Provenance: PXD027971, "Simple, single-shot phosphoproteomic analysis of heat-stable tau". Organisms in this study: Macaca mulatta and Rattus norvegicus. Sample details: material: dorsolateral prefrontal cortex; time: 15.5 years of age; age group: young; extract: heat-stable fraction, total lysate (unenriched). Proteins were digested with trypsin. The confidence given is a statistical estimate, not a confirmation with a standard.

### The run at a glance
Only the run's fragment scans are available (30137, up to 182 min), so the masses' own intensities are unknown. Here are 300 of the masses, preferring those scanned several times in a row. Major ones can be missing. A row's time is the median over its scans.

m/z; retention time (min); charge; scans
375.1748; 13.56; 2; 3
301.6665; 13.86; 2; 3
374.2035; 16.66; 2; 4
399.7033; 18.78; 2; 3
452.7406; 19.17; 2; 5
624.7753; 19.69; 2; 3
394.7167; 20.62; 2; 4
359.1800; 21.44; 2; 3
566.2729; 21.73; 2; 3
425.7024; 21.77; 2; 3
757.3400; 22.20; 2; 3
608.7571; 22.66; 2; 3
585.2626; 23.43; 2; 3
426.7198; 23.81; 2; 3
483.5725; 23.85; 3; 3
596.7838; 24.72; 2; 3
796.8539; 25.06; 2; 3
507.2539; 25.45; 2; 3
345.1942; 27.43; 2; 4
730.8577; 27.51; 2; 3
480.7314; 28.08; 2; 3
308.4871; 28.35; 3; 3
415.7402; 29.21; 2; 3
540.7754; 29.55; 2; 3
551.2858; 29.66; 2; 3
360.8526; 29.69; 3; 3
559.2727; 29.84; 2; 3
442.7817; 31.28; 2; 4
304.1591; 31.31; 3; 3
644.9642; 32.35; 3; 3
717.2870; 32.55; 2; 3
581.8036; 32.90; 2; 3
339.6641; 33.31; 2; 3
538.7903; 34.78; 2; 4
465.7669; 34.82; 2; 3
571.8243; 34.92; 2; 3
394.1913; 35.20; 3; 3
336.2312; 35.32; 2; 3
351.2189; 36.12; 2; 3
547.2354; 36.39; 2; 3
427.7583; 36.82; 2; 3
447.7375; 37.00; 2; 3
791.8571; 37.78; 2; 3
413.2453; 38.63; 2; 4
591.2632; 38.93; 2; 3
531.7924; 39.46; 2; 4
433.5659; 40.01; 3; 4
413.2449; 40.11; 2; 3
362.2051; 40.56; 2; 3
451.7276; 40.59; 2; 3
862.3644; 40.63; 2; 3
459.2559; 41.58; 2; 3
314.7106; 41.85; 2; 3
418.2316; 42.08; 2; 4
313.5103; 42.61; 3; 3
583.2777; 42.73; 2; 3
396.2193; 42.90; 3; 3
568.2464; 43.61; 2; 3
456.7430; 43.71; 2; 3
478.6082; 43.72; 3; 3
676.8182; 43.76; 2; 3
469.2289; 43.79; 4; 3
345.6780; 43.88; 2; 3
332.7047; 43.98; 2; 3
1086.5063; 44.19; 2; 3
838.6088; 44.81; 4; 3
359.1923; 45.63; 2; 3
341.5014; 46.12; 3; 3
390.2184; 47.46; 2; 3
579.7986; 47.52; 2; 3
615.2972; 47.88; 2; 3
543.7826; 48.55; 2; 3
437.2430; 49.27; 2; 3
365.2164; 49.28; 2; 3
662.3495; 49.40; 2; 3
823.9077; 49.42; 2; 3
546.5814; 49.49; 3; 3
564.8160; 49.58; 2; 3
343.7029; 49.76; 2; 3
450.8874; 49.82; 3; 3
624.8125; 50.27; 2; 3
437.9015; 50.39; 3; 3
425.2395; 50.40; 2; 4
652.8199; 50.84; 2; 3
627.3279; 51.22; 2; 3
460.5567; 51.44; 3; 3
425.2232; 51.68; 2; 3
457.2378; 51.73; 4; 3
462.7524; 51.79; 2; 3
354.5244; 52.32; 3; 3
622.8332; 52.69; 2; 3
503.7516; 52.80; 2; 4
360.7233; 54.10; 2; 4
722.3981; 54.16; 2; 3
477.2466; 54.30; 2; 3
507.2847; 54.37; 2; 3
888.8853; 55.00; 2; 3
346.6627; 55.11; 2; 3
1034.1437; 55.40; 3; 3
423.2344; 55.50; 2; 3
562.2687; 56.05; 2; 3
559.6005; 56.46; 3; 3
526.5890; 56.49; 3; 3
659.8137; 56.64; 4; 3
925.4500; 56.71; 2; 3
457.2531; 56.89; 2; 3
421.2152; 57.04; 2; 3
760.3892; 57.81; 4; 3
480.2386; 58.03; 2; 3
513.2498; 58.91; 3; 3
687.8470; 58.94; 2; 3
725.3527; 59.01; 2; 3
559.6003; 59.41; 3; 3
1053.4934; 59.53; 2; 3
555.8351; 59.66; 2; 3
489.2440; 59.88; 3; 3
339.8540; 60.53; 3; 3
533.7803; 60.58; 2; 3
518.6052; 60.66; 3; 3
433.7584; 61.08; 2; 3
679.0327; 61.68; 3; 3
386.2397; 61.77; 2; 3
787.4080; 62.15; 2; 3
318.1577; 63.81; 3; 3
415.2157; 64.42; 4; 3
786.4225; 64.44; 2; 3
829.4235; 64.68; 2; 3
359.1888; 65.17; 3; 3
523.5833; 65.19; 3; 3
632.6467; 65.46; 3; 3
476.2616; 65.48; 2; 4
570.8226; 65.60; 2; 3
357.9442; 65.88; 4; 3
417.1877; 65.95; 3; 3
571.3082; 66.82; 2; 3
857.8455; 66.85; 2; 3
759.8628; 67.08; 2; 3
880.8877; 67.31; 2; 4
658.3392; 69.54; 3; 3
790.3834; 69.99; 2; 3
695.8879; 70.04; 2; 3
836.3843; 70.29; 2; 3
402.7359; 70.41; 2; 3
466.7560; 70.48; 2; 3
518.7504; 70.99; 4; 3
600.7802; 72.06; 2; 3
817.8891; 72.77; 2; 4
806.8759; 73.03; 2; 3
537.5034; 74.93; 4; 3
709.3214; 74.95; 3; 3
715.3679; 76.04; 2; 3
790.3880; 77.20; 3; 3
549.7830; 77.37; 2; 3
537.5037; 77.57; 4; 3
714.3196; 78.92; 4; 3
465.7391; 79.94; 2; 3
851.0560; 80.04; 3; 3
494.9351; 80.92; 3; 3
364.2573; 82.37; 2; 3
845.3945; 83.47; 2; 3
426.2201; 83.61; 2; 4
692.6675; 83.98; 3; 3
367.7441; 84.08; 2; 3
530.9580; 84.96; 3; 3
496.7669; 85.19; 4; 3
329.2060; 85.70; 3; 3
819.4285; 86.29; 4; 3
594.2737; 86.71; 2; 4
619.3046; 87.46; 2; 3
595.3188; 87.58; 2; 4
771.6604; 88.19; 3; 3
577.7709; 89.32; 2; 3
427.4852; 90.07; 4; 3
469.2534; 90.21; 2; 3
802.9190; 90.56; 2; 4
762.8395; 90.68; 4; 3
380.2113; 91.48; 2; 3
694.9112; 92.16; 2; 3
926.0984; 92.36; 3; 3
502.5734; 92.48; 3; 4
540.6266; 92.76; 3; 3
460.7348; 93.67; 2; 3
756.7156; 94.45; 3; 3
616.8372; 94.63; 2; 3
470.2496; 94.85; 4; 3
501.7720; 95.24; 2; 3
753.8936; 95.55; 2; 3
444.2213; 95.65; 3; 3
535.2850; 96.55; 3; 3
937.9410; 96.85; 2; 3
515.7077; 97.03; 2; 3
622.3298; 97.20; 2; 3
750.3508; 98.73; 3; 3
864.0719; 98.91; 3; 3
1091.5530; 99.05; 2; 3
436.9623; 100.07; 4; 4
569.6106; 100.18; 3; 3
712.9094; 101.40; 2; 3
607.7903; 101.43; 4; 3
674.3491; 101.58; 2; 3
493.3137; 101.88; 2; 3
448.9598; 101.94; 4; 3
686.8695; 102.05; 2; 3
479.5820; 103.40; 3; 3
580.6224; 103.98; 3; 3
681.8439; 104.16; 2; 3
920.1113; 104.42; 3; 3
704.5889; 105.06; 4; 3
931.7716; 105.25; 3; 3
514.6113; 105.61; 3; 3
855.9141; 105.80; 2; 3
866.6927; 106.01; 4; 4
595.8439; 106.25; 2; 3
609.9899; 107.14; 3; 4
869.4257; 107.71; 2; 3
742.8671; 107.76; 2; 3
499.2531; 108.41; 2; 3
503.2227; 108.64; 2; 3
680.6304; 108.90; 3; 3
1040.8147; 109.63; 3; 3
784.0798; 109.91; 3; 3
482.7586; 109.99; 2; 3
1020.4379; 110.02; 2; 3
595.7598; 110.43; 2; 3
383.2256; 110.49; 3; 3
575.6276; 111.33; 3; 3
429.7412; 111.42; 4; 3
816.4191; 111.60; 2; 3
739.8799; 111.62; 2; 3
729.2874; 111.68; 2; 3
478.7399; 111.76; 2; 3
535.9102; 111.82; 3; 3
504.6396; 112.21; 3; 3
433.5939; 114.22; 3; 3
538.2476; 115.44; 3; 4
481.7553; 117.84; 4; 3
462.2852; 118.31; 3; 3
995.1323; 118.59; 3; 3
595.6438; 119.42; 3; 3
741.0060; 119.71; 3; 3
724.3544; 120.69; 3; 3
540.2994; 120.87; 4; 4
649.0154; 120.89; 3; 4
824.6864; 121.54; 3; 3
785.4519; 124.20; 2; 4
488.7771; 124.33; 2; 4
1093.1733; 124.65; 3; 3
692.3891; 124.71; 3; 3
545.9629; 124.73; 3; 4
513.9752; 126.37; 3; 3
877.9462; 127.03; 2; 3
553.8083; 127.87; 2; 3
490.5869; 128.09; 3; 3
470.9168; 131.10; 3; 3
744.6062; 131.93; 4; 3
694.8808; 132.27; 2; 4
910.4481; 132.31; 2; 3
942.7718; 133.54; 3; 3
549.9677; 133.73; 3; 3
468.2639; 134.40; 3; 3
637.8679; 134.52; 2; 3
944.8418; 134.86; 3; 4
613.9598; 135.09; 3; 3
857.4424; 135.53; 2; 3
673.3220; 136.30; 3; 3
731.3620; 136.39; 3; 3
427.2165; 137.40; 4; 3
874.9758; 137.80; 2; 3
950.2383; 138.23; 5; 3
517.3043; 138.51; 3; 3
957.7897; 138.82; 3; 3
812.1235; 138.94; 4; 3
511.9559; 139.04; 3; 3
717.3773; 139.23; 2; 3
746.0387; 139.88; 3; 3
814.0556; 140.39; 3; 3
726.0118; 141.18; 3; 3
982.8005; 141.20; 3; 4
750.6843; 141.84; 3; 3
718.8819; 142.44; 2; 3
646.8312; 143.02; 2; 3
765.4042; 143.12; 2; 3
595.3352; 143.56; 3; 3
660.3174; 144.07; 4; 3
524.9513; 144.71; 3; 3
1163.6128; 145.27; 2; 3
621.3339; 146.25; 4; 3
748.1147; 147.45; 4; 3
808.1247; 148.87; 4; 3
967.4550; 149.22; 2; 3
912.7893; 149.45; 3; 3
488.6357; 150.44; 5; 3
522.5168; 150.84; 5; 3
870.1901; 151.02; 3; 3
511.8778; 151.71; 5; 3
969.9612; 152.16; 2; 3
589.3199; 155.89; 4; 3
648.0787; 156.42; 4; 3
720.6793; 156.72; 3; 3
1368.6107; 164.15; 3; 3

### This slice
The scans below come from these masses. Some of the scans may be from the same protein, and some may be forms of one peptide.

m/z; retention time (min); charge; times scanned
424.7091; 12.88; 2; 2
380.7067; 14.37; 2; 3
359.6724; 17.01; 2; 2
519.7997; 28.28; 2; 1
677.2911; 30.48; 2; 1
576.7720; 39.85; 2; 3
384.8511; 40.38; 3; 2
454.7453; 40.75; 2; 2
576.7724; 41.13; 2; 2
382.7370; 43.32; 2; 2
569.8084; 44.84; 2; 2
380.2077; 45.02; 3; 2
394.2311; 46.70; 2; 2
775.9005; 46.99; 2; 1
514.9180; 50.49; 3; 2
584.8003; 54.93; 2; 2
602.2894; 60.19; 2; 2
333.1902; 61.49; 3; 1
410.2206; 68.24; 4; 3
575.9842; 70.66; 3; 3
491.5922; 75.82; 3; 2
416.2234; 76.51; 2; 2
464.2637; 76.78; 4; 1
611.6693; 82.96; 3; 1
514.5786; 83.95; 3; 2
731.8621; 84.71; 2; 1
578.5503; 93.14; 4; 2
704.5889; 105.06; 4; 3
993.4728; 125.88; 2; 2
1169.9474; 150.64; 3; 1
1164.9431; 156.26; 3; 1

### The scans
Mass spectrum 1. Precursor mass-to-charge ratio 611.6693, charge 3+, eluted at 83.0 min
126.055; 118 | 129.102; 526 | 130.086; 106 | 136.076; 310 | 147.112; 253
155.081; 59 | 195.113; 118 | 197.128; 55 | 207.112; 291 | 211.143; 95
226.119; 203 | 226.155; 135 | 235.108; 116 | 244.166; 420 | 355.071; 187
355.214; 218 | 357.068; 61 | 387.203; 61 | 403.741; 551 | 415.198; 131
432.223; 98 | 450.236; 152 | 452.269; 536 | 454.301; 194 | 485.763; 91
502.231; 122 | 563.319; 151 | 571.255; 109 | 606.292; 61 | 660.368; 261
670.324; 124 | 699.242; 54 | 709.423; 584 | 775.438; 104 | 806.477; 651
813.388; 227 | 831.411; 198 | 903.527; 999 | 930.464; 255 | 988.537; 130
Peptide call: NKPGPYSSVPPPSAPLPK 0.90
Ions assigned:
| m/z | ion |
|---|---|
| 129.102 | y1-H2O |
| 130.086 | y1-NH3 |
| 136.076 | Imm-Y |
| 147.112 | y1 |
| 155.081 | int. PG |
| 195.113 | int. PP |
| 197.128 | int. VP |
| 211.143 | int. PL |
| 226.119 | b2-NH3 |
| 226.155 | y2-H2O |
| 244.166 | y2 |
| 355.214 | y7++ |
| 403.741 | y8++ |
| 415.198 | int. PGPY |
| 450.236 | int. PPPSA |
| 452.269 | y9++ |
| 454.301 | y4 |
| 502.231 | int. PGPYS |
| 563.319 | int. PPSAPL |
| 709.423 | y7 |
| 806.477 | y8 |
| 813.388 | b8-H2O |
| 903.527 | y9 |
| 930.464 | b9 |

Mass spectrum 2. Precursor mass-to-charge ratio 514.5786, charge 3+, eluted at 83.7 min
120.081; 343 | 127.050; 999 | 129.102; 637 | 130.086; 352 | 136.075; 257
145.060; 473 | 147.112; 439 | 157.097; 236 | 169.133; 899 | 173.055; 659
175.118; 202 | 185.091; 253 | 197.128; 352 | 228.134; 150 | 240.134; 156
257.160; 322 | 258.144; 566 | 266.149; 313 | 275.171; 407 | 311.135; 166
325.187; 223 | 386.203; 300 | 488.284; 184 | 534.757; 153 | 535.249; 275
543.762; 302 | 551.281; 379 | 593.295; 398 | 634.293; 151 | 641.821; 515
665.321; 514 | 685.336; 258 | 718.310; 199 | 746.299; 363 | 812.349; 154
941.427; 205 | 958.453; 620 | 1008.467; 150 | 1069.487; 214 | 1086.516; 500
Peptide call: not identified

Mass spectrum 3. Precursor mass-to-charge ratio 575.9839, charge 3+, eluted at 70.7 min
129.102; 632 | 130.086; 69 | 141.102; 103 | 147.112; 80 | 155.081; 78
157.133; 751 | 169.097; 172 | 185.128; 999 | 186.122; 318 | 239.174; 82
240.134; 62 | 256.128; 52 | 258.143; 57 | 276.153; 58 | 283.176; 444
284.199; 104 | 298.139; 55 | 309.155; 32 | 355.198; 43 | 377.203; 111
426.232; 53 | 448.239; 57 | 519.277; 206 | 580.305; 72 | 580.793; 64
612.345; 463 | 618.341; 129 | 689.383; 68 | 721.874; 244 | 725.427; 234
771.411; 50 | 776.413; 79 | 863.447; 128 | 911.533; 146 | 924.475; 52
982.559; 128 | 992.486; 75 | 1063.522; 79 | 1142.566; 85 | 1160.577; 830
Peptide call: ALVPGKPAESSAVAATEK 0.99
Ions assigned:
| m/z | ion |
|---|---|
| 129.102 | y1-H2O |
| 130.086 | y1-NH3 |
| 141.102 | int. PA-CO |
| 147.112 | y1 |
| 155.081 | int. PG |
| 157.133 | a2 |
| 169.097 | int. PA |
| 185.128 | b2 |
| 186.122 | int. GK |
| 258.143 | y2-H2O |
| 276.153 | y2 |
| 283.176 | int. PGK |
| 284.199 | b3 |
| 298.139 | int. PAE |
| 377.203 | y3 |
| 426.232 | int. KPAE |
| 448.239 | y4 |
| 519.277 | y5 |
| 580.305 | int. PGKPAE |
| 580.793 | y12++ |
| 618.341 | y6 |
| 689.383 | y7 |
| 721.874 | y15++ |
| 771.411 | y16++ |
| 776.413 | y8 |
| 863.447 | y9 |
| 992.486 | y10 |
| 1063.522 | y11 |
| 1142.566 | y12-H2O |
| 1160.577 | y12 |

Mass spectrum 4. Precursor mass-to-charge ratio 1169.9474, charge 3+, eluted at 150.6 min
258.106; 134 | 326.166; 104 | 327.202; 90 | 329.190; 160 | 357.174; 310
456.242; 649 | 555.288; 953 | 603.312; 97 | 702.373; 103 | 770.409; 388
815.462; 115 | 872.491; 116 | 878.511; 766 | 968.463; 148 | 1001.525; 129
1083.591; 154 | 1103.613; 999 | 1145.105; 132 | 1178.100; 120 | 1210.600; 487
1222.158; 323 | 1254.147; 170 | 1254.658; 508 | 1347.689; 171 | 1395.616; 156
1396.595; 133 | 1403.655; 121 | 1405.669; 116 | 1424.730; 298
Peptide call: VVQEVFLGEPGPPGLSHQLVSSM[+15.9949]PGAPLLPEGPR 0.90
Ions assigned:
| m/z | ion |
|---|---|
| 258.106 | int. QE |
| 327.202 | b3 |
| 329.190 | y3 |
| 357.174 | int. VQE |
| 456.242 | b4 |
| 555.288 | y5 |
| 702.373 | b6 |
| 815.462 | b7 |
| 872.491 | b8 |
| 878.511 | y8 |
| 1001.525 | b9 |
| 1103.613 | y11 |
| 1222.158 | y25-CH4SO++ |
| 1254.147 | y25++ |
| 1424.730 | y14 |

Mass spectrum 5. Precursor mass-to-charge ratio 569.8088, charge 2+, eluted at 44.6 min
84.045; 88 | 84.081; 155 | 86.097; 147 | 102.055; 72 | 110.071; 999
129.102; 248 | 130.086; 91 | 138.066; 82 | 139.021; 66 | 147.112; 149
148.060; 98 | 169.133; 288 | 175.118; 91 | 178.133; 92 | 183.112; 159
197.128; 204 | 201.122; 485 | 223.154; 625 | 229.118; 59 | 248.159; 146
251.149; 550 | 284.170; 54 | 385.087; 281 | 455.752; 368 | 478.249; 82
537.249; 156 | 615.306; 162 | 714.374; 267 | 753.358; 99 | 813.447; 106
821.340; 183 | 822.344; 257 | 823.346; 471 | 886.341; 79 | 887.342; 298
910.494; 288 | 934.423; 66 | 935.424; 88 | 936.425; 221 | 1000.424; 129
Peptide call: EVPVVHTETK 0.99
Ions assigned:
| m/z | ion |
|---|---|
| 84.045 | Imm-E-H2O |
| 84.081 | Imm-K-NH3 |
| 102.055 | a1 |
| 110.071 | Imm-H |
| 129.102 | y1-H2O |
| 130.086 | y1-NH3 |
| 147.112 | y1 |
| 201.122 | a2 |
| 229.118 | b2 |
| 248.159 | y2 |
| 455.752 | y8++ |
| 478.249 | y4 |
| 615.306 | y5 |
| 714.374 | y6 |
| 813.447 | y7 |
| 910.494 | y8 |

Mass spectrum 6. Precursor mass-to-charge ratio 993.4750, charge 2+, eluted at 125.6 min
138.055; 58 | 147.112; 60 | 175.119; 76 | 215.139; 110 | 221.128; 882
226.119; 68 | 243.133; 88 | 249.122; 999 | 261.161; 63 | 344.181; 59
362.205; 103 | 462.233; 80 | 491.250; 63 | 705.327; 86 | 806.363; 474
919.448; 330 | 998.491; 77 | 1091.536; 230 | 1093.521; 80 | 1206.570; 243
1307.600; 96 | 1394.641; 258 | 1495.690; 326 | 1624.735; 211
Peptide call: TFLETSTDTAITNEWEK 0.99
Ions assigned:
| m/z | ion |
|---|---|
| 147.112 | y1 |
| 215.139 | int. IT |
| 221.128 | a2 |
| 243.133 | int. LE |
| 249.122 | b2 |
| 261.161 | int. FL |
| 344.181 | int. LET |
| 362.205 | b3 |
| 462.233 | y3 |
| 491.250 | b4 |
| 705.327 | y5 |
| 806.363 | y6 |
| 919.448 | y7 |
| 1091.536 | y9 |
| 1206.570 | y10 |
| 1307.600 | y11 |
| 1394.641 | y12 |
| 1495.690 | y13 |
| 1624.735 | y14 |

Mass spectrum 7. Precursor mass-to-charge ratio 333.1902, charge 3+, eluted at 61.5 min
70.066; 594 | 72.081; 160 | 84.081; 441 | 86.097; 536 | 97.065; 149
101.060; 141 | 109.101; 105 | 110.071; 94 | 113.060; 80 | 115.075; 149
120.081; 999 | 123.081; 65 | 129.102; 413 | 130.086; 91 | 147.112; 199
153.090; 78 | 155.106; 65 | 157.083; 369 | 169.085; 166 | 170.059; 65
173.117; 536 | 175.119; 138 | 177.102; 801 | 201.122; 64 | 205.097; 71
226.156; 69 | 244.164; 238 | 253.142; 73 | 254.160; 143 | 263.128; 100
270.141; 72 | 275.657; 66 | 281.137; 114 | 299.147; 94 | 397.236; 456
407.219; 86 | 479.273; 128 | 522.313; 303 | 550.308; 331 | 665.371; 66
Peptide call: GFPRPQAPK 0.90
Ions assigned:
| m/z | ion |
|---|---|
| 70.066 | Imm-P |
| 84.081 | Imm-K-NH3 |
| 120.081 | Imm-F |
| 129.102 | y1-H2O |
| 130.086 | y1-NH3 |
| 147.112 | y1 |
| 177.102 | a2 |
| 205.097 | b2 |
| 226.156 | y2-H2O |
| 244.164 | y2 |
| 397.236 | y7++ |
| 479.273 | int. PRPQ |
| 550.308 | int. PRPQA |

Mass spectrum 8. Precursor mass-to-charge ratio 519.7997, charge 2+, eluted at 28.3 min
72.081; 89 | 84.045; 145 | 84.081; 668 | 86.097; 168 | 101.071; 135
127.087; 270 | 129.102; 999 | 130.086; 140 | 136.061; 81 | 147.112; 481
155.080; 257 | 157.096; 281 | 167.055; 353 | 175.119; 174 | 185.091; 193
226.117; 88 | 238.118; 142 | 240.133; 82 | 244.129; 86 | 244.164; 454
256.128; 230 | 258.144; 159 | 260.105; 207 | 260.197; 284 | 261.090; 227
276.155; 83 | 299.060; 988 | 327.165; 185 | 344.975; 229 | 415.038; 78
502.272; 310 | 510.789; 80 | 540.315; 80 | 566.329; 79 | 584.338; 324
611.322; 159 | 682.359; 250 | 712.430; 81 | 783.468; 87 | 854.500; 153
Peptide call: SPAAKPAATPK 0.99
Ions assigned:
| m/z | ion |
|---|---|
| 84.081 | Imm-K-NH3 |
| 129.102 | y1-H2O |
| 130.086 | y1-NH3 |
| 147.112 | y1 |
| 157.096 | a2 |
| 185.091 | b2 |
| 226.117 | int. AAT-H2O |
| 238.118 | b3-H2O |
| 240.133 | int. PAA |
| 244.129 | int. AAT |
| 244.164 | y2 |
| 256.128 | b3 |
| 327.165 | b4 |
| 510.789 | precursor-H2O++ |
| 566.329 | y6-H2O |
| 584.338 | y6 |
| 712.430 | y7 |
| 783.468 | y8 |
| 854.500 | y9 |

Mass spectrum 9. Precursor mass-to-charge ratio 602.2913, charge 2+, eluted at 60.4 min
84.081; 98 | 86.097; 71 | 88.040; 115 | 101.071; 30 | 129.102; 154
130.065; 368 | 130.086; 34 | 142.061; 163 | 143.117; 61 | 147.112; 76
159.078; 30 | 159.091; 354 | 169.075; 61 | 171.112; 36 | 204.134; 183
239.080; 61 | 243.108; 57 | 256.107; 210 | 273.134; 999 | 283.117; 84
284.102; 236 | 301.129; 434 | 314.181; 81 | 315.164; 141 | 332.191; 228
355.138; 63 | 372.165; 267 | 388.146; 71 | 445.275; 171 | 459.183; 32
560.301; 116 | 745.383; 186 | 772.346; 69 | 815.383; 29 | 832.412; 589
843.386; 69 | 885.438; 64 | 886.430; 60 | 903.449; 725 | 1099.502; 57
Peptide call: NWASGQDLQGK 0.99
Ions assigned:
| m/z | ion |
|---|---|
| 84.081 | Imm-K-NH3 |
| 86.097 | Imm-L/I |
| 88.040 | Imm-D |
| 101.071 | Imm-Q |
| 129.102 | y1-H2O |
| 130.086 | y1-NH3 |
| 147.112 | y1 |
| 159.091 | Imm-W |
| 204.134 | y2 |
| 273.134 | a2 |
| 283.117 | b2-H2O |
| 284.102 | b2-NH3 |
| 301.129 | b2 |
| 314.181 | y3-H2O |
| 315.164 | y3-NH3 |
| 332.191 | y3 |
| 355.138 | b3-NH3 |
| 372.165 | b3 |
| 388.146 | int. SGQD |
| 445.275 | y4 |
| 560.301 | y5 |
| 745.383 | y7 |
| 815.383 | y8-NH3 |
| 832.412 | y8 |
| 885.438 | y9-H2O |
| 886.430 | y9-NH3 |
| 903.449 | y9 |

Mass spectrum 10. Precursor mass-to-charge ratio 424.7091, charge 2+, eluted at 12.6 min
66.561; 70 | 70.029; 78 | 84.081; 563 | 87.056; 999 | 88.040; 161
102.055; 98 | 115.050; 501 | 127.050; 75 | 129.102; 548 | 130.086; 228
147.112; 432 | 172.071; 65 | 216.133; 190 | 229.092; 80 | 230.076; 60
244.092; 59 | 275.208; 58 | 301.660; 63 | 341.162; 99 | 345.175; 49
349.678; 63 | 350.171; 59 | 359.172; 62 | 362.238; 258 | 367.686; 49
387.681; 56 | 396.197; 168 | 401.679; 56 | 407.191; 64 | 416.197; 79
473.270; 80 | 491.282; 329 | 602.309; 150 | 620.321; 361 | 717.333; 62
Peptide call: GGNEESKK 0.99
Ions assigned:
| m/z | ion |
|---|---|
| 84.081 | Imm-K-NH3 |
| 87.056 | a2 |
| 102.055 | Imm-E |
| 115.050 | b2 |
| 129.102 | y1-H2O |
| 130.086 | y1-NH3 |
| 147.112 | y1 |
| 172.071 | int. GN |
| 216.133 | int. SK |
| 229.092 | b3 |
| 244.092 | int. NE |
| 275.208 | y2 |
| 301.660 | y5-H2O++ |
| 345.175 | int. ESK |
| 359.172 | y6-NH3++ |
| 362.238 | y3 |
| 367.686 | y6++ |
| 387.681 | y7-NH3++ |
| 396.197 | y7++ |
| 416.197 | precursor-NH3++ |
| 473.270 | y4-H2O |
| 491.282 | y4 |
| 602.309 | y5-H2O |
| 620.321 | y5 |
| 717.333 | y6-NH3 |

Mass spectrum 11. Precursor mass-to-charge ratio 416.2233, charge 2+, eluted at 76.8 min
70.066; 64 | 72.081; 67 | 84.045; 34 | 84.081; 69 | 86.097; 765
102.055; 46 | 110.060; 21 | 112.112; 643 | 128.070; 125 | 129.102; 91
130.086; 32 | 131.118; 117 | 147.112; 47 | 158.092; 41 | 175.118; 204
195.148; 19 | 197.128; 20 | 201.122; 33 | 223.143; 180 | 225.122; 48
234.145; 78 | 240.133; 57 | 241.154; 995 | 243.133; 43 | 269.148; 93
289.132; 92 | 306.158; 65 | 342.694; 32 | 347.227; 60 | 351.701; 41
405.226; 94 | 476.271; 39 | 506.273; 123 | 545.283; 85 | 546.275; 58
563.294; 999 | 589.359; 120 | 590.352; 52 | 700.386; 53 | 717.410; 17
Peptide call: [-17.0265]-QLTTVMR 0.99
Ions assigned:
| m/z | ion |
|---|---|
| 72.081 | Imm-V |
| 84.045 | a1 |
| 86.097 | Imm-L/I |
| 158.092 | y1-NH3 |
| 175.118 | y1 |
| 197.128 | a2 |
| 225.122 | b2 |
| 289.132 | y2-NH3 |
| 306.158 | y2 |
| 351.701 | y6-H2O++ |
| 405.226 | y3 |
| 506.273 | y4 |

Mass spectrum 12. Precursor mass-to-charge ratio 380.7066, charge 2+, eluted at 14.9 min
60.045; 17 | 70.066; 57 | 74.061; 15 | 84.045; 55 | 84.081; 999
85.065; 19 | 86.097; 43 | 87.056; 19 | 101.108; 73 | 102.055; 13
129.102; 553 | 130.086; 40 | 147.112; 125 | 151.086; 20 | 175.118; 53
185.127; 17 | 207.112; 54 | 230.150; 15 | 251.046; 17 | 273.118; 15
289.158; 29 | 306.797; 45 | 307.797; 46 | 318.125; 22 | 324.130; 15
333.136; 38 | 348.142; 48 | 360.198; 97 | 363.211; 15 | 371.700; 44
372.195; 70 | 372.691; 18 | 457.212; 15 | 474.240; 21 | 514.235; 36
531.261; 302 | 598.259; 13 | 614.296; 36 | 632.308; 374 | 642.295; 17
Peptide call: KTGNAGGR 0.99
Ions assigned:
| m/z | ion |
|---|---|
| 74.061 | Imm-T |
| 84.081 | Imm-K-NH3 |
| 87.056 | Imm-N |
| 101.108 | a1 |
| 175.118 | y1 |
| 230.150 | b2 |
| 273.118 | int. TGN |
| 289.158 | y3 |
| 360.198 | y4 |
| 371.700 | precursor-H2O++ |
| 372.195 | precursor-NH3++ |
| 457.212 | y5-NH3 |
| 474.240 | y5 |
| 514.235 | y6-NH3 |
| 531.261 | y6 |
| 614.296 | y7-H2O |
| 632.308 | y7 |

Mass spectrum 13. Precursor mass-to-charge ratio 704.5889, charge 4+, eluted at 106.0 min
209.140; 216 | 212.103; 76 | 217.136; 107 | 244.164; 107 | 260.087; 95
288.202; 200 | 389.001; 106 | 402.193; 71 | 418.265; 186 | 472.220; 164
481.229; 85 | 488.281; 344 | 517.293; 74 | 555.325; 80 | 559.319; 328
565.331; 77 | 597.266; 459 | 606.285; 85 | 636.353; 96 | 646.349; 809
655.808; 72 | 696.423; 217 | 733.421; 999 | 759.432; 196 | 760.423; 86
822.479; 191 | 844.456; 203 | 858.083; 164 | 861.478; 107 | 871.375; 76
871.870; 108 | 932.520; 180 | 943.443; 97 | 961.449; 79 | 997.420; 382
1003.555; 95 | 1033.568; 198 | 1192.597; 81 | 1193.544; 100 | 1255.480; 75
Peptide call: HVVHASGDASYSVGDSGDAAAQPAFTGIK 0.90
Ions assigned:
| m/z | ion |
|---|---|
| 209.140 | a2 |
| 260.087 | int. SGD |
| 402.193 | b8++ |
| 418.265 | y4 |
| 472.220 | b10-H2O++ |
| 481.229 | b10++ |
| 565.331 | y5 |
| 597.266 | b12-H2O++ |
| 606.285 | b12++ |
| 655.808 | b13++ |
| 733.421 | y7 |
| 844.456 | y8-NH3 |
| 861.478 | y8 |
| 871.375 | b18++ |
| 871.870 | b18++ M+1 |
| 932.520 | y9 |
| 943.443 | b10-H2O |
| 961.449 | b10 |
| 1003.555 | y10 |
| 1193.544 | b12-H2O |

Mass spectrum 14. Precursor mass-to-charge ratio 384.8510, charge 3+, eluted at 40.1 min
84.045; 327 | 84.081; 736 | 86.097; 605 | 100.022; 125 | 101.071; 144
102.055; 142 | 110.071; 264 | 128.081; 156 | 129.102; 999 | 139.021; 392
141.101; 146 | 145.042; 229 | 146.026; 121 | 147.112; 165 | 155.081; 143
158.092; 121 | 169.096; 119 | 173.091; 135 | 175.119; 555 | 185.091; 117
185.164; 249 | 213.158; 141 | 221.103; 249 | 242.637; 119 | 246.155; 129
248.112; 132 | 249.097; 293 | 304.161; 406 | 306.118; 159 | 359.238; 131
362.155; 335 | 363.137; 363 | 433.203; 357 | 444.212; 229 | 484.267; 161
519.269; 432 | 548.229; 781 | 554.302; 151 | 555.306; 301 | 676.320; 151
Peptide call: QHGGPKDEER 0.99
Ions assigned:
| m/z | ion |
|---|---|
| 84.045 | Imm-E-H2O |
| 84.081 | Imm-K-NH3 |
| 101.071 | a1 |
| 102.055 | Imm-E |
| 110.071 | Imm-H |
| 158.092 | y1-NH3 |
| 175.119 | y1 |
| 248.112 | b2-H2O |
| 249.097 | b2-NH3 |
| 304.161 | y2 |
| 306.118 | b3-NH3 |
| 362.155 | b4-H2O |
| 363.137 | b4-NH3 |
| 433.203 | y3 |
| 444.212 | y8++ |
| 548.229 | y4 |
| 676.320 | y5 |

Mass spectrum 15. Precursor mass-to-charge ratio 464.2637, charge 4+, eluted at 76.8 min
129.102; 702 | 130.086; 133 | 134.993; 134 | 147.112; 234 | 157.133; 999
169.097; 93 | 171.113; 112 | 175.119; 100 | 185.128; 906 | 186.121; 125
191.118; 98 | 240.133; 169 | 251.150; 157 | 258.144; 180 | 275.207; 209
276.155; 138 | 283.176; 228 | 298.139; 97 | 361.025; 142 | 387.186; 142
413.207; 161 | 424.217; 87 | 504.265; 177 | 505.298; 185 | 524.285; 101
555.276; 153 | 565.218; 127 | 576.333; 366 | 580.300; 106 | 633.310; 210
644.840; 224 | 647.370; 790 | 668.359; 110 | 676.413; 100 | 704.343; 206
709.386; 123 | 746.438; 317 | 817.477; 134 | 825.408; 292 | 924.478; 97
Against scan 3, this peptide measures about 128.10 Da heavier. Shared peaks include that scan's b2 and y1. Shifted by that mass: that scan's y3 to 505.298 (y4 here), y4 to 576.333 (y5 here), y5 to 647.370 (y6 here), y6 to 746.438 (y7 here), y7 to 817.477 (y8 here).
Peptide call: ALVPGKPAESSAVAATEKK 0.99
Ions assigned:
| m/z | ion |
|---|---|
| 129.102 | y1-H2O |
| 130.086 | y1-NH3 |
| 147.112 | y1 |
| 157.133 | a2 |
| 169.097 | int. PA |
| 171.113 | int. AV |
| 185.128 | b2 |
| 186.121 | int. GK |
| 240.133 | int. EK-H2O |
| 258.144 | int. EK |
| 275.207 | y2 |
| 283.176 | int. PGK |
| 298.139 | int. PAE |
| 505.298 | y4 |
| 524.285 | y16+++ |
| 576.333 | y5 |
| 644.840 | y13++ |
| 647.370 | y6 |
| 746.438 | y7 |
| 817.477 | y8 |

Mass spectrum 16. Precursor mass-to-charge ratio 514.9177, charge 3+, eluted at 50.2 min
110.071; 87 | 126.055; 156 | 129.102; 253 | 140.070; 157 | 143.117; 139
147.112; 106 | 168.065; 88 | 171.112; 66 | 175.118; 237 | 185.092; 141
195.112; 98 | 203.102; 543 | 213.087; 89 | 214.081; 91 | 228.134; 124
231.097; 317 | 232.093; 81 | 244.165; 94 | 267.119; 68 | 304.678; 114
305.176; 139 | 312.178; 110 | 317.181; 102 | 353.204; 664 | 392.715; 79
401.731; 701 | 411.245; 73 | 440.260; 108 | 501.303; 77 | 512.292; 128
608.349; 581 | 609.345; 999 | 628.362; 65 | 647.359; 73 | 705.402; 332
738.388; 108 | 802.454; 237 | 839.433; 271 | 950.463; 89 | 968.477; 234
Peptide call: TESSGIETEPTVHR 0.99
Ions assigned:
| m/z | ion |
|---|---|
| 110.071 | Imm-H |
| 143.117 | int. GI-CO |
| 171.112 | int. GI |
| 175.118 | y1 |
| 203.102 | a2 |
| 213.087 | b2-H2O |
| 214.081 | int. SSG-H2O |
| 231.097 | b2 |
| 232.093 | int. SSG |
| 305.176 | y5++ |
| 312.178 | y2 |
| 411.245 | y3 |
| 512.292 | y4 |
| 609.345 | y5 |
| 738.388 | y6 |
| 839.433 | y7 |
| 950.463 | y8-H2O |
| 968.477 | y8 |
Apparently also in the isolation window: LNPPPAPPAR, charge 2, m/z 515.30; its peaks: b2 228.134, y4 440.260, y6 608.349, y7 705.402, y8 802.454

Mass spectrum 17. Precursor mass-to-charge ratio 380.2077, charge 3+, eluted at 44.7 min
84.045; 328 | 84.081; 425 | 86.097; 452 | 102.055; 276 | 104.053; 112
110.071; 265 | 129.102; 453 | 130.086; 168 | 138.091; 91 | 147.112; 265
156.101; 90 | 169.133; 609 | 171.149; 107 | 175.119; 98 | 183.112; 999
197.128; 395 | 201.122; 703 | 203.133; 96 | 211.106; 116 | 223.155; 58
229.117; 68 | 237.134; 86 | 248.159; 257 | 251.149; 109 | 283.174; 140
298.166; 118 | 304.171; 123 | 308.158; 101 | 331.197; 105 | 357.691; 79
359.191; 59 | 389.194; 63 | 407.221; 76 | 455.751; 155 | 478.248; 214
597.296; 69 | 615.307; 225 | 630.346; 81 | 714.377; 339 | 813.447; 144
Same neutral mass as scan 5, at another charge and at about the same time. Recurring here: scan 5's b2, y1, y2, y4, y5, y6, y7 and y8++.
Peptide call: EVPVVHTETK 0.99
Ions assigned:
| m/z | ion |
|---|---|
| 84.045 | Imm-E-H2O |
| 84.081 | Imm-K-NH3 |
| 102.055 | a1 |
| 110.071 | Imm-H |
| 129.102 | y1-H2O |
| 130.086 | y1-NH3 |
| 147.112 | y1 |
| 169.133 | int. VP-CO |
| 197.128 | int. VP |
| 201.122 | a2 |
| 211.106 | b2-H2O |
| 229.117 | b2 |
| 237.134 | int. VH |
| 248.159 | y2 |
| 304.171 | y8+++ |
| 308.158 | y5++ |
| 357.691 | y6++ |
| 359.191 | y3-H2O |
| 407.221 | y7++ |
| 455.751 | y8++ |
| 478.248 | y4 |
| 597.296 | y5-H2O |
| 615.307 | y5 |
| 714.377 | y6 |
| 813.447 | y7 |

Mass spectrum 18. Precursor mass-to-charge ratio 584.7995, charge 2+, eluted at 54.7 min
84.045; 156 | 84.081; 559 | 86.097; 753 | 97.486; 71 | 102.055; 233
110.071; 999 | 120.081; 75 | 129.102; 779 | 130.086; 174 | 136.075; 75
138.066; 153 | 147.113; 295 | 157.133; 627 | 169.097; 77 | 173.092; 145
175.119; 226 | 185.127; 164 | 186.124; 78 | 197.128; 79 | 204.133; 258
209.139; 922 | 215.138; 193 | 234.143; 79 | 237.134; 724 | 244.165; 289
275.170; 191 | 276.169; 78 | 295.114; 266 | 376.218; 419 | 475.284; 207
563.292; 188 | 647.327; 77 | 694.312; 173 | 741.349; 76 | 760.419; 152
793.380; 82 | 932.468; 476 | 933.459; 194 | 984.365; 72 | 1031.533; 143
Peptide call: HVGDLGN[+0.9840]VTAGK 0.98
Ions assigned:
| m/z | ion |
|---|---|
| 84.081 | Imm-K-NH3 |
| 86.097 | Imm-L/I |
| 110.071 | Imm-H |
| 129.102 | y1-H2O |
| 130.086 | y1-NH3 |
| 147.113 | y1 |
| 173.092 | int. TA |
| 186.124 | y2-H2O |
| 204.133 | y2 |
| 209.139 | a2 |
| 237.134 | b2 |
| 275.170 | y3 |
| 376.218 | y4 |
| 475.284 | y5 |
| 647.327 | y7 |
| 694.312 | b7 |
| 760.419 | y8 |
| 793.380 | b8 |
| 932.468 | y10 |
| 1031.533 | y11 |

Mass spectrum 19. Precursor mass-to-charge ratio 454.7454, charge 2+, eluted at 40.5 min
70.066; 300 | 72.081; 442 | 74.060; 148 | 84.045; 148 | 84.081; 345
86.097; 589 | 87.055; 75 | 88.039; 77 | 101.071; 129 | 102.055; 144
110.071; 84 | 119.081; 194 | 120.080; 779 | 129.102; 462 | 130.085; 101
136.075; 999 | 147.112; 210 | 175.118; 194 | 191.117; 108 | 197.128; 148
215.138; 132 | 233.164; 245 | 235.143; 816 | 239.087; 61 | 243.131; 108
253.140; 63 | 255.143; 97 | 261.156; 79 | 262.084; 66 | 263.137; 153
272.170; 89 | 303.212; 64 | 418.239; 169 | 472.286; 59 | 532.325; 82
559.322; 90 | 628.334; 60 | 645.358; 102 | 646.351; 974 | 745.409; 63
Peptide call: YVSSVTPR 0.99
Ions assigned:
| m/z | ion |
|---|---|
| 70.066 | Imm-P |
| 72.081 | Imm-V |
| 74.060 | Imm-T |
| 136.075 | Imm-Y |
| 175.118 | y1 |
| 235.143 | a2 |
| 255.143 | y2-NH3 |
| 263.137 | b2 |
| 272.170 | y2 |
| 472.286 | y4 |
| 559.322 | y5 |
| 628.334 | y6-H2O |
| 646.351 | y6 |
| 745.409 | y7 |

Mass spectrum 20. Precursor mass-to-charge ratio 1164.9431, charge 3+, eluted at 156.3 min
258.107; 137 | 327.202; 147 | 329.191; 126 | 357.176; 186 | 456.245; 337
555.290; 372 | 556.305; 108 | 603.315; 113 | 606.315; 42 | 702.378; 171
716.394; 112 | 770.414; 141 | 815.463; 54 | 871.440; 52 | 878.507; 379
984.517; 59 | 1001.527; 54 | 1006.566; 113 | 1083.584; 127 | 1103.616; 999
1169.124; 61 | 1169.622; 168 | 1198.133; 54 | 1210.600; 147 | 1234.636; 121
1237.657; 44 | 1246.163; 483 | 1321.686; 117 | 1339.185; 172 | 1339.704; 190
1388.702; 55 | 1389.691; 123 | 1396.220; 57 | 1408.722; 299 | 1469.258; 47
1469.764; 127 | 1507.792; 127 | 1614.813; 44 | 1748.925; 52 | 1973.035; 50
Peptide call: VVQEVFLGEPGPPGLSHQLVSSMPGAPLLPEGPR as its M+1 isotope 0.90
Ions assigned:
| m/z | ion |
|---|---|
| 258.107 | int. QE |
| 327.202 | b3 |
| 329.191 | y3 |
| 357.176 | int. VQE |
| 456.245 | b4 |
| 555.290 | y5 |
| 702.378 | b6 |
| 815.463 | b7 |
| 878.507 | y8 |
| 1001.527 | b9 |
| 1006.566 | y10 |
| 1103.616 | y11 |
| 1169.124 | y23++ |
| 1169.622 | y23++ M+1 |
| 1234.636 | b12-H2O |
| 1237.657 | y25-NH3++ |
| 1246.163 | y25++ |
| 1321.686 | y13 |
| 1339.185 | y27++ |
| 1388.702 | b14-H2O |
| 1389.691 | b14-NH3 |
| 1408.722 | y14 |
| 1469.258 | b29++ |
| 1469.764 | b29++ M+1 |
| 1507.792 | y15 |
| 1748.925 | y17 |
| 1973.035 | y19 |

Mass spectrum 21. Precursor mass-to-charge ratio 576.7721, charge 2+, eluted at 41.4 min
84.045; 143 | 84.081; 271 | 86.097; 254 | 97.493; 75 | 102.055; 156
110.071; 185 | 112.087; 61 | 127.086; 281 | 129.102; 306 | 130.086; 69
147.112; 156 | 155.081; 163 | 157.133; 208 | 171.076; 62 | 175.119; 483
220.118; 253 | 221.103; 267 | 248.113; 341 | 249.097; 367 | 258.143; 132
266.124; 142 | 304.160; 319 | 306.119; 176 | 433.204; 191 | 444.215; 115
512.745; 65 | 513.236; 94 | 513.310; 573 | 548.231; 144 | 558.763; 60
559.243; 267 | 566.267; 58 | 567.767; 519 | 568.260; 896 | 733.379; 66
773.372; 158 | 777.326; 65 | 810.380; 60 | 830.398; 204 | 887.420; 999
The same neutral mass as scan 14, at another charge. Recurring here: that scan's y1, y2, y3, y4 and y8++.
Peptide call: QHGGPKDEER 0.99
Ions assigned:
| m/z | ion |
|---|---|
| 84.045 | Imm-E-H2O |
| 84.081 | Imm-K-NH3 |
| 102.055 | Imm-E |
| 110.071 | Imm-H |
| 112.087 | Imm-R-NH3 |
| 127.086 | int. GP-CO |
| 155.081 | int. GP |
| 175.119 | y1 |
| 248.113 | b2-H2O |
| 249.097 | b2-NH3 |
| 266.124 | b2 |
| 304.160 | y2 |
| 306.119 | b3-NH3 |
| 433.204 | y3 |
| 444.215 | y8++ |
| 512.745 | y9++ |
| 548.231 | y4 |
| 567.767 | precursor-H2O++ |
| 568.260 | precursor-NH3++ |
| 773.372 | y6 |
| 830.398 | y7 |
| 887.420 | y8 |

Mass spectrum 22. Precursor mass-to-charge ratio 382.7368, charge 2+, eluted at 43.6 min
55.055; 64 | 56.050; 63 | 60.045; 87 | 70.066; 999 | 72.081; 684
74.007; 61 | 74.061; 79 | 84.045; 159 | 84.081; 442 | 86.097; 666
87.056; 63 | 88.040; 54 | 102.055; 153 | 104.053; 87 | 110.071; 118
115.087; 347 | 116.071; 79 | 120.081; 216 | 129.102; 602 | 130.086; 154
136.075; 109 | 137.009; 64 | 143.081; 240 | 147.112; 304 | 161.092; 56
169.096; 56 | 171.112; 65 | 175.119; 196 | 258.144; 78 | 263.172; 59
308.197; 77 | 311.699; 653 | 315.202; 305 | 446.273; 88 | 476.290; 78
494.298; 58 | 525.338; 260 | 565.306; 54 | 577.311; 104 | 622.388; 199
Peptide call: AAPPLPAK 0.95
Ions assigned:
| m/z | ion |
|---|---|
| 70.066 | Imm-P |
| 84.081 | Imm-K-NH3 |
| 86.097 | Imm-L/I |
| 115.087 | a2 |
| 129.102 | y1-H2O |
| 130.086 | y1-NH3 |
| 143.081 | b2 |
| 147.112 | y1 |
| 169.096 | int. AP |
| 263.172 | y5++ |
| 308.197 | int. PPL |
| 311.699 | y6++ |
| 315.202 | y3 |
| 525.338 | y5 |
| 622.388 | y6 |

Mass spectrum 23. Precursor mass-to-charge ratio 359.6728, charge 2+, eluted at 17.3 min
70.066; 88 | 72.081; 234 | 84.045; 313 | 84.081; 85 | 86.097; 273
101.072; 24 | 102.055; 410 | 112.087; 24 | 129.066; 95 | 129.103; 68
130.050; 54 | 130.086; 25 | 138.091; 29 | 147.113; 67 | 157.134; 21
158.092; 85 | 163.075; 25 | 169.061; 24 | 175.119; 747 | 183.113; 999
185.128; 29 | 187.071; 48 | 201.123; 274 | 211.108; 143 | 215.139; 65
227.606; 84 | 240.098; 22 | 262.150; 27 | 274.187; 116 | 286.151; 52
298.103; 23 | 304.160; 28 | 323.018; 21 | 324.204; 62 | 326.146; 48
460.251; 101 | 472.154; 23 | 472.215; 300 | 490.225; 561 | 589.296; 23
Peptide call: no peptide assigned

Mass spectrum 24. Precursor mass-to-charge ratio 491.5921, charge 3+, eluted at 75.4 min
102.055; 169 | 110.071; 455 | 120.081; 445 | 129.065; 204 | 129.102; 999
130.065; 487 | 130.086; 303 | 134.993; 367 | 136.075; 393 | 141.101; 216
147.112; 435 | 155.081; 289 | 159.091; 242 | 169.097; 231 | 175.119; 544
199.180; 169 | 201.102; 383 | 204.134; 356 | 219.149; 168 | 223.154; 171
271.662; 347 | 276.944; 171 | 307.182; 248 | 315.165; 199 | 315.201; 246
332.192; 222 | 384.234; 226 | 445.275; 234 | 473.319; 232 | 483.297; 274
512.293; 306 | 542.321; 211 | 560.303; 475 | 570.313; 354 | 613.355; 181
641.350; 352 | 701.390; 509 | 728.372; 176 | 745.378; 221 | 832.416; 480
Against scan 9, the neutral mass is about 269.19 Da heavier. Shared peaks include that scan's y1, y2, y3, y4, y5, y7 and y8. Moved by the same mass: that scan's b2 to 570.313 (b4 here), b3 to 641.350 (b5 here).
Peptide call: LRNWASGQDLQGK 0.99
Ions assigned:
| m/z | ion |
|---|---|
| 129.102 | y1-H2O |
| 130.086 | y1-NH3 |
| 147.112 | y1 |
| 159.091 | Imm-W |
| 204.134 | y2 |
| 315.165 | y3-NH3 |
| 332.192 | y3 |
| 384.234 | b3 |
| 445.275 | y4 |
| 542.321 | a4 |
| 560.303 | y5 |
| 570.313 | b4 |
| 613.355 | a5 |
| 641.350 | b5 |
| 745.378 | y7 |
| 832.416 | y8 |

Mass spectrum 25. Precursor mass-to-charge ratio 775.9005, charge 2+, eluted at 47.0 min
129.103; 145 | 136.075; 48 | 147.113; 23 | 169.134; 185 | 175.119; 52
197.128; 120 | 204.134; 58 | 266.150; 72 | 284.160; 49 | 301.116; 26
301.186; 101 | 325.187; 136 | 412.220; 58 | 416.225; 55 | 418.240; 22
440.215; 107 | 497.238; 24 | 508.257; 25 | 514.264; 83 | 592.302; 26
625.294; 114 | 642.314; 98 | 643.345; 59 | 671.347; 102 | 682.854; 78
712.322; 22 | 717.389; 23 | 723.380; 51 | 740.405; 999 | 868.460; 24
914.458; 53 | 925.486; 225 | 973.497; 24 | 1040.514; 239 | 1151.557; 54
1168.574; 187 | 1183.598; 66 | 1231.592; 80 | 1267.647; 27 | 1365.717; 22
Peptide call: VSPVQDGQPPQTAAR 0.99
Ions assigned:
| m/z | ion |
|---|---|
| 169.134 | int. PV-CO |
| 175.119 | y1 |
| 197.128 | int. PV |
| 266.150 | b3-H2O |
| 284.160 | b3 |
| 301.116 | int. QDG |
| 325.187 | int. PVQ |
| 412.220 | int. SPVQ |
| 418.240 | y4 |
| 440.215 | int. PVQD |
| 497.238 | int. PVQDG |
| 625.294 | int. PVQDGQ |
| 643.345 | y6 |
| 682.854 | y13++ |
| 723.380 | y7-NH3 |
| 740.405 | y7 |
| 868.460 | y8 |
| 925.486 | y9 |
| 1040.514 | y10 |
| 1151.557 | y11-NH3 |
| 1168.574 | y11 |
| 1267.647 | y12 |

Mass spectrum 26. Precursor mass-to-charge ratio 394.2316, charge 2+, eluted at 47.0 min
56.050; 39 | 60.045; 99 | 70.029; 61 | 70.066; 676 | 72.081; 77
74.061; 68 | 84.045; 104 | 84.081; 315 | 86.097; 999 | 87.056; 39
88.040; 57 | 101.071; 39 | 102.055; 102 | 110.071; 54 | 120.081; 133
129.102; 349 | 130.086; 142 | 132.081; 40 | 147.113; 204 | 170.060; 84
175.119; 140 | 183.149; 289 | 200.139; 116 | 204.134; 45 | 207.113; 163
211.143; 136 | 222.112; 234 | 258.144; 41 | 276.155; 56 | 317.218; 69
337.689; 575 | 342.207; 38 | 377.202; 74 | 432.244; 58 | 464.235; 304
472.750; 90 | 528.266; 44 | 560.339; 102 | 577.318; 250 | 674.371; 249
Peptide call: LPLSTEK 0.99
Ions assigned:
| m/z | ion |
|---|---|
| 60.045 | Imm-S |
| 70.066 | Imm-P |
| 74.061 | Imm-T |
| 84.045 | Imm-E-H2O |
| 84.081 | Imm-K-NH3 |
| 86.097 | Imm-L/I |
| 102.055 | Imm-E |
| 129.102 | y1-H2O |
| 130.086 | y1-NH3 |
| 147.113 | y1 |
| 183.149 | a2 |
| 211.143 | b2 |
| 258.144 | y2-H2O |
| 276.155 | y2 |
| 337.689 | y6++ |
| 377.202 | y3 |
| 464.235 | y4 |
| 528.266 | int. PLSTE |
| 577.318 | y5 |
| 674.371 | y6 |

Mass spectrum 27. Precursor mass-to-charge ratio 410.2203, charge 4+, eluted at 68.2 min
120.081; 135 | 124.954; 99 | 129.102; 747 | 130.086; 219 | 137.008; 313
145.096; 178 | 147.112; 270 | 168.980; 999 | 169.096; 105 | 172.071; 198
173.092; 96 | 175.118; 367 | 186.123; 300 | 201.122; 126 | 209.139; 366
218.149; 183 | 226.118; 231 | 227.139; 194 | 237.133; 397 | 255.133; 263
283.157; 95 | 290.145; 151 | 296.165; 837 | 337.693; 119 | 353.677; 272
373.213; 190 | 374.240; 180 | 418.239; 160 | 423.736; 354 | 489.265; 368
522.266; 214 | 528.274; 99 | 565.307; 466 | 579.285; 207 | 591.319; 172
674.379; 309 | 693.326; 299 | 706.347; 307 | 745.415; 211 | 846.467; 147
Peptide call: HVGDLGNVTAGKDGVAK 0.99
Ions assigned:
| m/z | ion |
|---|---|
| 129.102 | y1-H2O |
| 130.086 | y1-NH3 |
| 147.112 | y1 |
| 201.122 | y2-NH3 |
| 209.139 | a2 |
| 218.149 | y2 |
| 237.133 | b2 |
| 290.145 | b6++ |
| 337.693 | y7++ |
| 373.213 | y8++ |
| 374.240 | y4 |
| 423.736 | y9++ |
| 489.265 | y5 |
| 522.266 | b5 |
| 579.285 | b6 |
| 674.379 | y7 |
| 693.326 | b7 |
| 745.415 | y8 |
| 846.467 | y9 |

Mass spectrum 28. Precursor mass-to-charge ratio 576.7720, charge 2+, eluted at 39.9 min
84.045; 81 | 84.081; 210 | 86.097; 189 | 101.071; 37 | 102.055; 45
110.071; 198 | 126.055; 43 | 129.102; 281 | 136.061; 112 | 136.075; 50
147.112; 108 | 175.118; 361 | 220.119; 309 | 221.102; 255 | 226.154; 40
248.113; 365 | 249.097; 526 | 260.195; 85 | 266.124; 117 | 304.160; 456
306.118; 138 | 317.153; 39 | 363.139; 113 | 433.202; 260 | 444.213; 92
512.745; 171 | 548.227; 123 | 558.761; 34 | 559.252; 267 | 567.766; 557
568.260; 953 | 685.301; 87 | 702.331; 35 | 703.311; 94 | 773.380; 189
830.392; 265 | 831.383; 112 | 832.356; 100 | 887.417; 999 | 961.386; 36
Same precursor as scan 21, but 2 min earlier. Shared peaks include scan 21's y2, y3, y4, y6, y7, y8, y8++ and y9++.
Peptide call: QHGGPKDEER 0.99
Ions assigned:
| m/z | ion |
|---|---|
| 84.045 | Imm-E-H2O |
| 84.081 | Imm-K-NH3 |
| 101.071 | a1 |
| 102.055 | Imm-E |
| 110.071 | Imm-H |
| 175.118 | y1 |
| 226.154 | int. PK |
| 248.113 | b2-H2O |
| 249.097 | b2-NH3 |
| 266.124 | b2 |
| 304.160 | y2 |
| 306.118 | b3-NH3 |
| 363.139 | b4-NH3 |
| 433.202 | y3 |
| 444.213 | y8++ |
| 512.745 | y9++ |
| 548.227 | y4 |
| 567.766 | precursor-H2O++ |
| 568.260 | precursor-NH3++ |
| 702.331 | b7-H2O |
| 703.311 | b7-NH3 |
| 773.380 | y6 |
| 830.392 | y7 |
| 832.356 | b8-NH3 |
| 887.417 | y8 |

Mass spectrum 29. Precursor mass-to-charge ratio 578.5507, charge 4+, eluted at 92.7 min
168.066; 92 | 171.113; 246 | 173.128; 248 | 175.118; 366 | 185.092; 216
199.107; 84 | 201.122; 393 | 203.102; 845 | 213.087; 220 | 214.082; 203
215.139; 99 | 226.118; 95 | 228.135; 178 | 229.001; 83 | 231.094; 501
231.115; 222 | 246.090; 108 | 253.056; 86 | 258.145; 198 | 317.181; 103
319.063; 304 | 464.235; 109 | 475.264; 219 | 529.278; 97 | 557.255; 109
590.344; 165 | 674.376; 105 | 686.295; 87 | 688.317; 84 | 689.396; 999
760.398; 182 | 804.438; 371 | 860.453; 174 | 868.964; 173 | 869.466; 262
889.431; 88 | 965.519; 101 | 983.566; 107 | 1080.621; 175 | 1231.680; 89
Relative to scan 16, this peptide measures about 768.44 Da heavier. Recurring here: scan 16's b2. Moved by the same mass, divided by the ion's charge: that scan's y2 to 1080.621 (y9 here), y5++ to 689.396 (y12++ here).
Peptide call: TESSGIETEPTVHRLPLSTEK 0.90
Ions assigned:
| m/z | ion |
|---|---|
| 171.113 | int. GI |
| 173.128 | int. TV-CO |
| 199.107 | int. PT |
| 201.122 | int. TV |
| 203.102 | a2 |
| 213.087 | b2-H2O |
| 231.094 | b2 |
| 258.145 | y2-H2O |
| 464.235 | y4 |
| 557.255 | b6-H2O |
| 590.344 | y10++ |
| 674.376 | y6 |
| 686.295 | b7-H2O |
| 689.396 | y12++ |
| 804.438 | y14++ |
| 860.453 | y15-NH3++ |
| 868.964 | y15++ |
| 869.466 | y15++ M+1 |
| 1080.621 | y9 |

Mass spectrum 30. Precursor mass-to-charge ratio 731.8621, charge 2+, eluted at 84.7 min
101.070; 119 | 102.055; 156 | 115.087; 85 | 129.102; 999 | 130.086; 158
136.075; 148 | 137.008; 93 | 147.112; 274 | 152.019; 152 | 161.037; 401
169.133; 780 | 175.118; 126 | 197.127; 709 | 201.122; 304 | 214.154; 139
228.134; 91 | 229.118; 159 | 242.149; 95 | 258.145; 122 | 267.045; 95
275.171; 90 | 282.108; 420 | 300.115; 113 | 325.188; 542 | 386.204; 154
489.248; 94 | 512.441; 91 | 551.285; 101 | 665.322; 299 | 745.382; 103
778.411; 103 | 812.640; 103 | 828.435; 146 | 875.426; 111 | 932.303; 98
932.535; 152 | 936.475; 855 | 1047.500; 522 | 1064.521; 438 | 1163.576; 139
Peptide call: DSPVQGTINFEQK 0.99
Ions assigned:
| m/z | ion |
|---|---|
| 101.070 | Imm-Q |
| 102.055 | Imm-E |
| 129.102 | y1-H2O |
| 130.086 | y1-NH3 |
| 147.112 | y1 |
| 258.145 | y2-NH3 |
| 275.171 | y2 |
| 282.108 | b3-H2O |
| 300.115 | b3 |
| 325.188 | int. PVQ |
| 386.204 | y3-H2O |
| 551.285 | y4 |
| 665.322 | y5 |
| 778.411 | y6 |
| 936.475 | y8 |
| 1047.500 | y9-NH3 |
| 1064.521 | y9 |

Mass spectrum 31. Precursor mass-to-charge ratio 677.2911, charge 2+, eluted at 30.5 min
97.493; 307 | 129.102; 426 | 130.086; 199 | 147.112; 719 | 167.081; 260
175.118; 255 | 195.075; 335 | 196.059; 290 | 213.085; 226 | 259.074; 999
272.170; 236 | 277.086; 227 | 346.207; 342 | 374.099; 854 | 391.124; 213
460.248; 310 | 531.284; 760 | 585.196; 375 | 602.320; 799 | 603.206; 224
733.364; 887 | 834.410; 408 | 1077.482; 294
Peptide call: EM[+15.9949]DQTMAANAQK 0.99
Ions assigned:
| m/z | ion |
|---|---|
| 129.102 | y1-H2O |
| 130.086 | y1-NH3 |
| 147.112 | y1 |
| 213.085 | b2-CH4SO |
| 259.074 | b2-H2O |
| 277.086 | b2 |
| 346.207 | y3 |
| 374.099 | b3-H2O |
| 391.124 | int. M[+15.9949]DQ |
| 460.248 | y4 |
| 531.284 | y5 |
| 602.320 | y6 |
| 603.206 | b5-H2O |
| 733.364 | y7 |
| 834.410 | y8 |
| 1077.482 | y10 |

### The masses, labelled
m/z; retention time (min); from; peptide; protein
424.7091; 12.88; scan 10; GGNEESKK; SOD1
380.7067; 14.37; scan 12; KTGNAGGR; SOD1
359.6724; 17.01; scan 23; not assigned; -
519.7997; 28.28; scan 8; SPAAKPAATPK; NOLC1
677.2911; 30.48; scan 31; EM[+15.9949]DQTMAANAQK; CMPK1
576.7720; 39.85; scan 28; QHGGPKDEER; SOD1
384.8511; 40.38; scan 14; QHGGPKDEER; SOD1
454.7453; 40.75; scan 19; YVSSVTPR; MAPT
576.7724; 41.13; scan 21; QHGGPKDEER; SOD1
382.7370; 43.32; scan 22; AAPPLPAK; NOLC1
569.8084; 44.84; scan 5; EVPVVHTETK; 4.1B (A0A8J8YRG2)
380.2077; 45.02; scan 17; EVPVVHTETK; 4.1B (A0A8J8YRG2)
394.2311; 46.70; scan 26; LPLSTEK; 4.1B (A0A8J8YRG2)
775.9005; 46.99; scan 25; VSPVQDGQPPQTAAR; MAPT
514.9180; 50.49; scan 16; TESSGIETEPTVHR; 4.1B (A0A8J8YRG2)
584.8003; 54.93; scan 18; HVGDLGN[+0.9840]VTAGK; SOD1
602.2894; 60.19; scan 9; NWASGQDLQGK; NADH dehydrogenase [ubiquinone] 1 alpha subcomplex subunit 7 (A0A8J8XV89)
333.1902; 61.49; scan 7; GFPRPQAPK; NOLC1
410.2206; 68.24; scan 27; HVGDLGNVTAGKDGVAK; SOD1
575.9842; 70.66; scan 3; ALVPGKPAESSAVAATEK; NADH dehydrogenase [ubiquinone] 1 alpha subcomplex subunit 7 (A0A8J8XV89)
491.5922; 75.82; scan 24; LRNWASGQDLQGK; NADH dehydrogenase [ubiquinone] 1 alpha subcomplex subunit 7 (A0A8J8XV89)
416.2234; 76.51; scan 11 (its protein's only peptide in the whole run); [-17.0265]-QLTTVMR; SERPINE2 (rests on one peptide)
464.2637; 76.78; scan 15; ALVPGKPAESSAVAATEKK; NADH dehydrogenase [ubiquinone] 1 alpha subcomplex subunit 7 (A0A8J8XV89)
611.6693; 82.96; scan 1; NKPGPYSSVPPPSAPLPK; NOLC1
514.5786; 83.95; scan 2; not assigned; -
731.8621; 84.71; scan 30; DSPVQGTINFEQK; SOD1
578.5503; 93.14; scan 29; TESSGIETEPTVHRLPLSTEK; 4.1B (A0A8J8YRG2)
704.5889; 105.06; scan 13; HVVHASGDASYSVGDSGDAAAQPAFTGIK; 4.1B (A0A8J8YRG2)
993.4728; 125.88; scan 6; TFLETSTDTAITNEWEK; 4.1B (A0A8J8YRG2)
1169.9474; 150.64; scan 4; VVQEVFLGEPGPPGLSHQLVSSM[+15.9949]PGAPLLPEGPR; MAPT
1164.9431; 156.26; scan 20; VVQEVFLGEPGPPGLSHQLVSSMPGAPLLPEGPR as its M+1 isotope; MAPT

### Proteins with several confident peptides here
- Scans 1, 7, 8 and 22: 4 peptides of Nucleolar and coiled-body phosphoprotein 1 (NOLC1, H9G1U0). These scans cover residues 286-303, 399-409, 455-462 and 542-550 of its 704 residues.
- Scans 3, 9, 15 and 24: 4 peptides of NADH dehydrogenase [ubiquinone] 1 alpha subcomplex subunit 7 (EGK_10039, A0A8J8XV89). These scans cover residues 11-23 and 75-93 of its 113 residues.
- Scans 4, 19, 20 and 25: 3 peptides of Microtubule-associated protein (MAPT, F6R387). These scans cover residues 131-164, 237-251 and 441-448 of its 776 residues.
- Scans 5, 6, 13, 16, 17, 26 and 29: 6 peptides of 4.1B (EGK_09544, A0A8J8YRG2). These scans cover residues 741-757, 830-850, 862-890 and 974-983 of its 1087 residues.
- Scans 10, 12, 14, 18, 21, 27, 28 and 30: 6 peptides of Superoxide dismutase [Cu-Zn] (SOD1, Q8HXQ0). These scans cover residues 12-24, 71-97 and 130-144 of its 154 residues.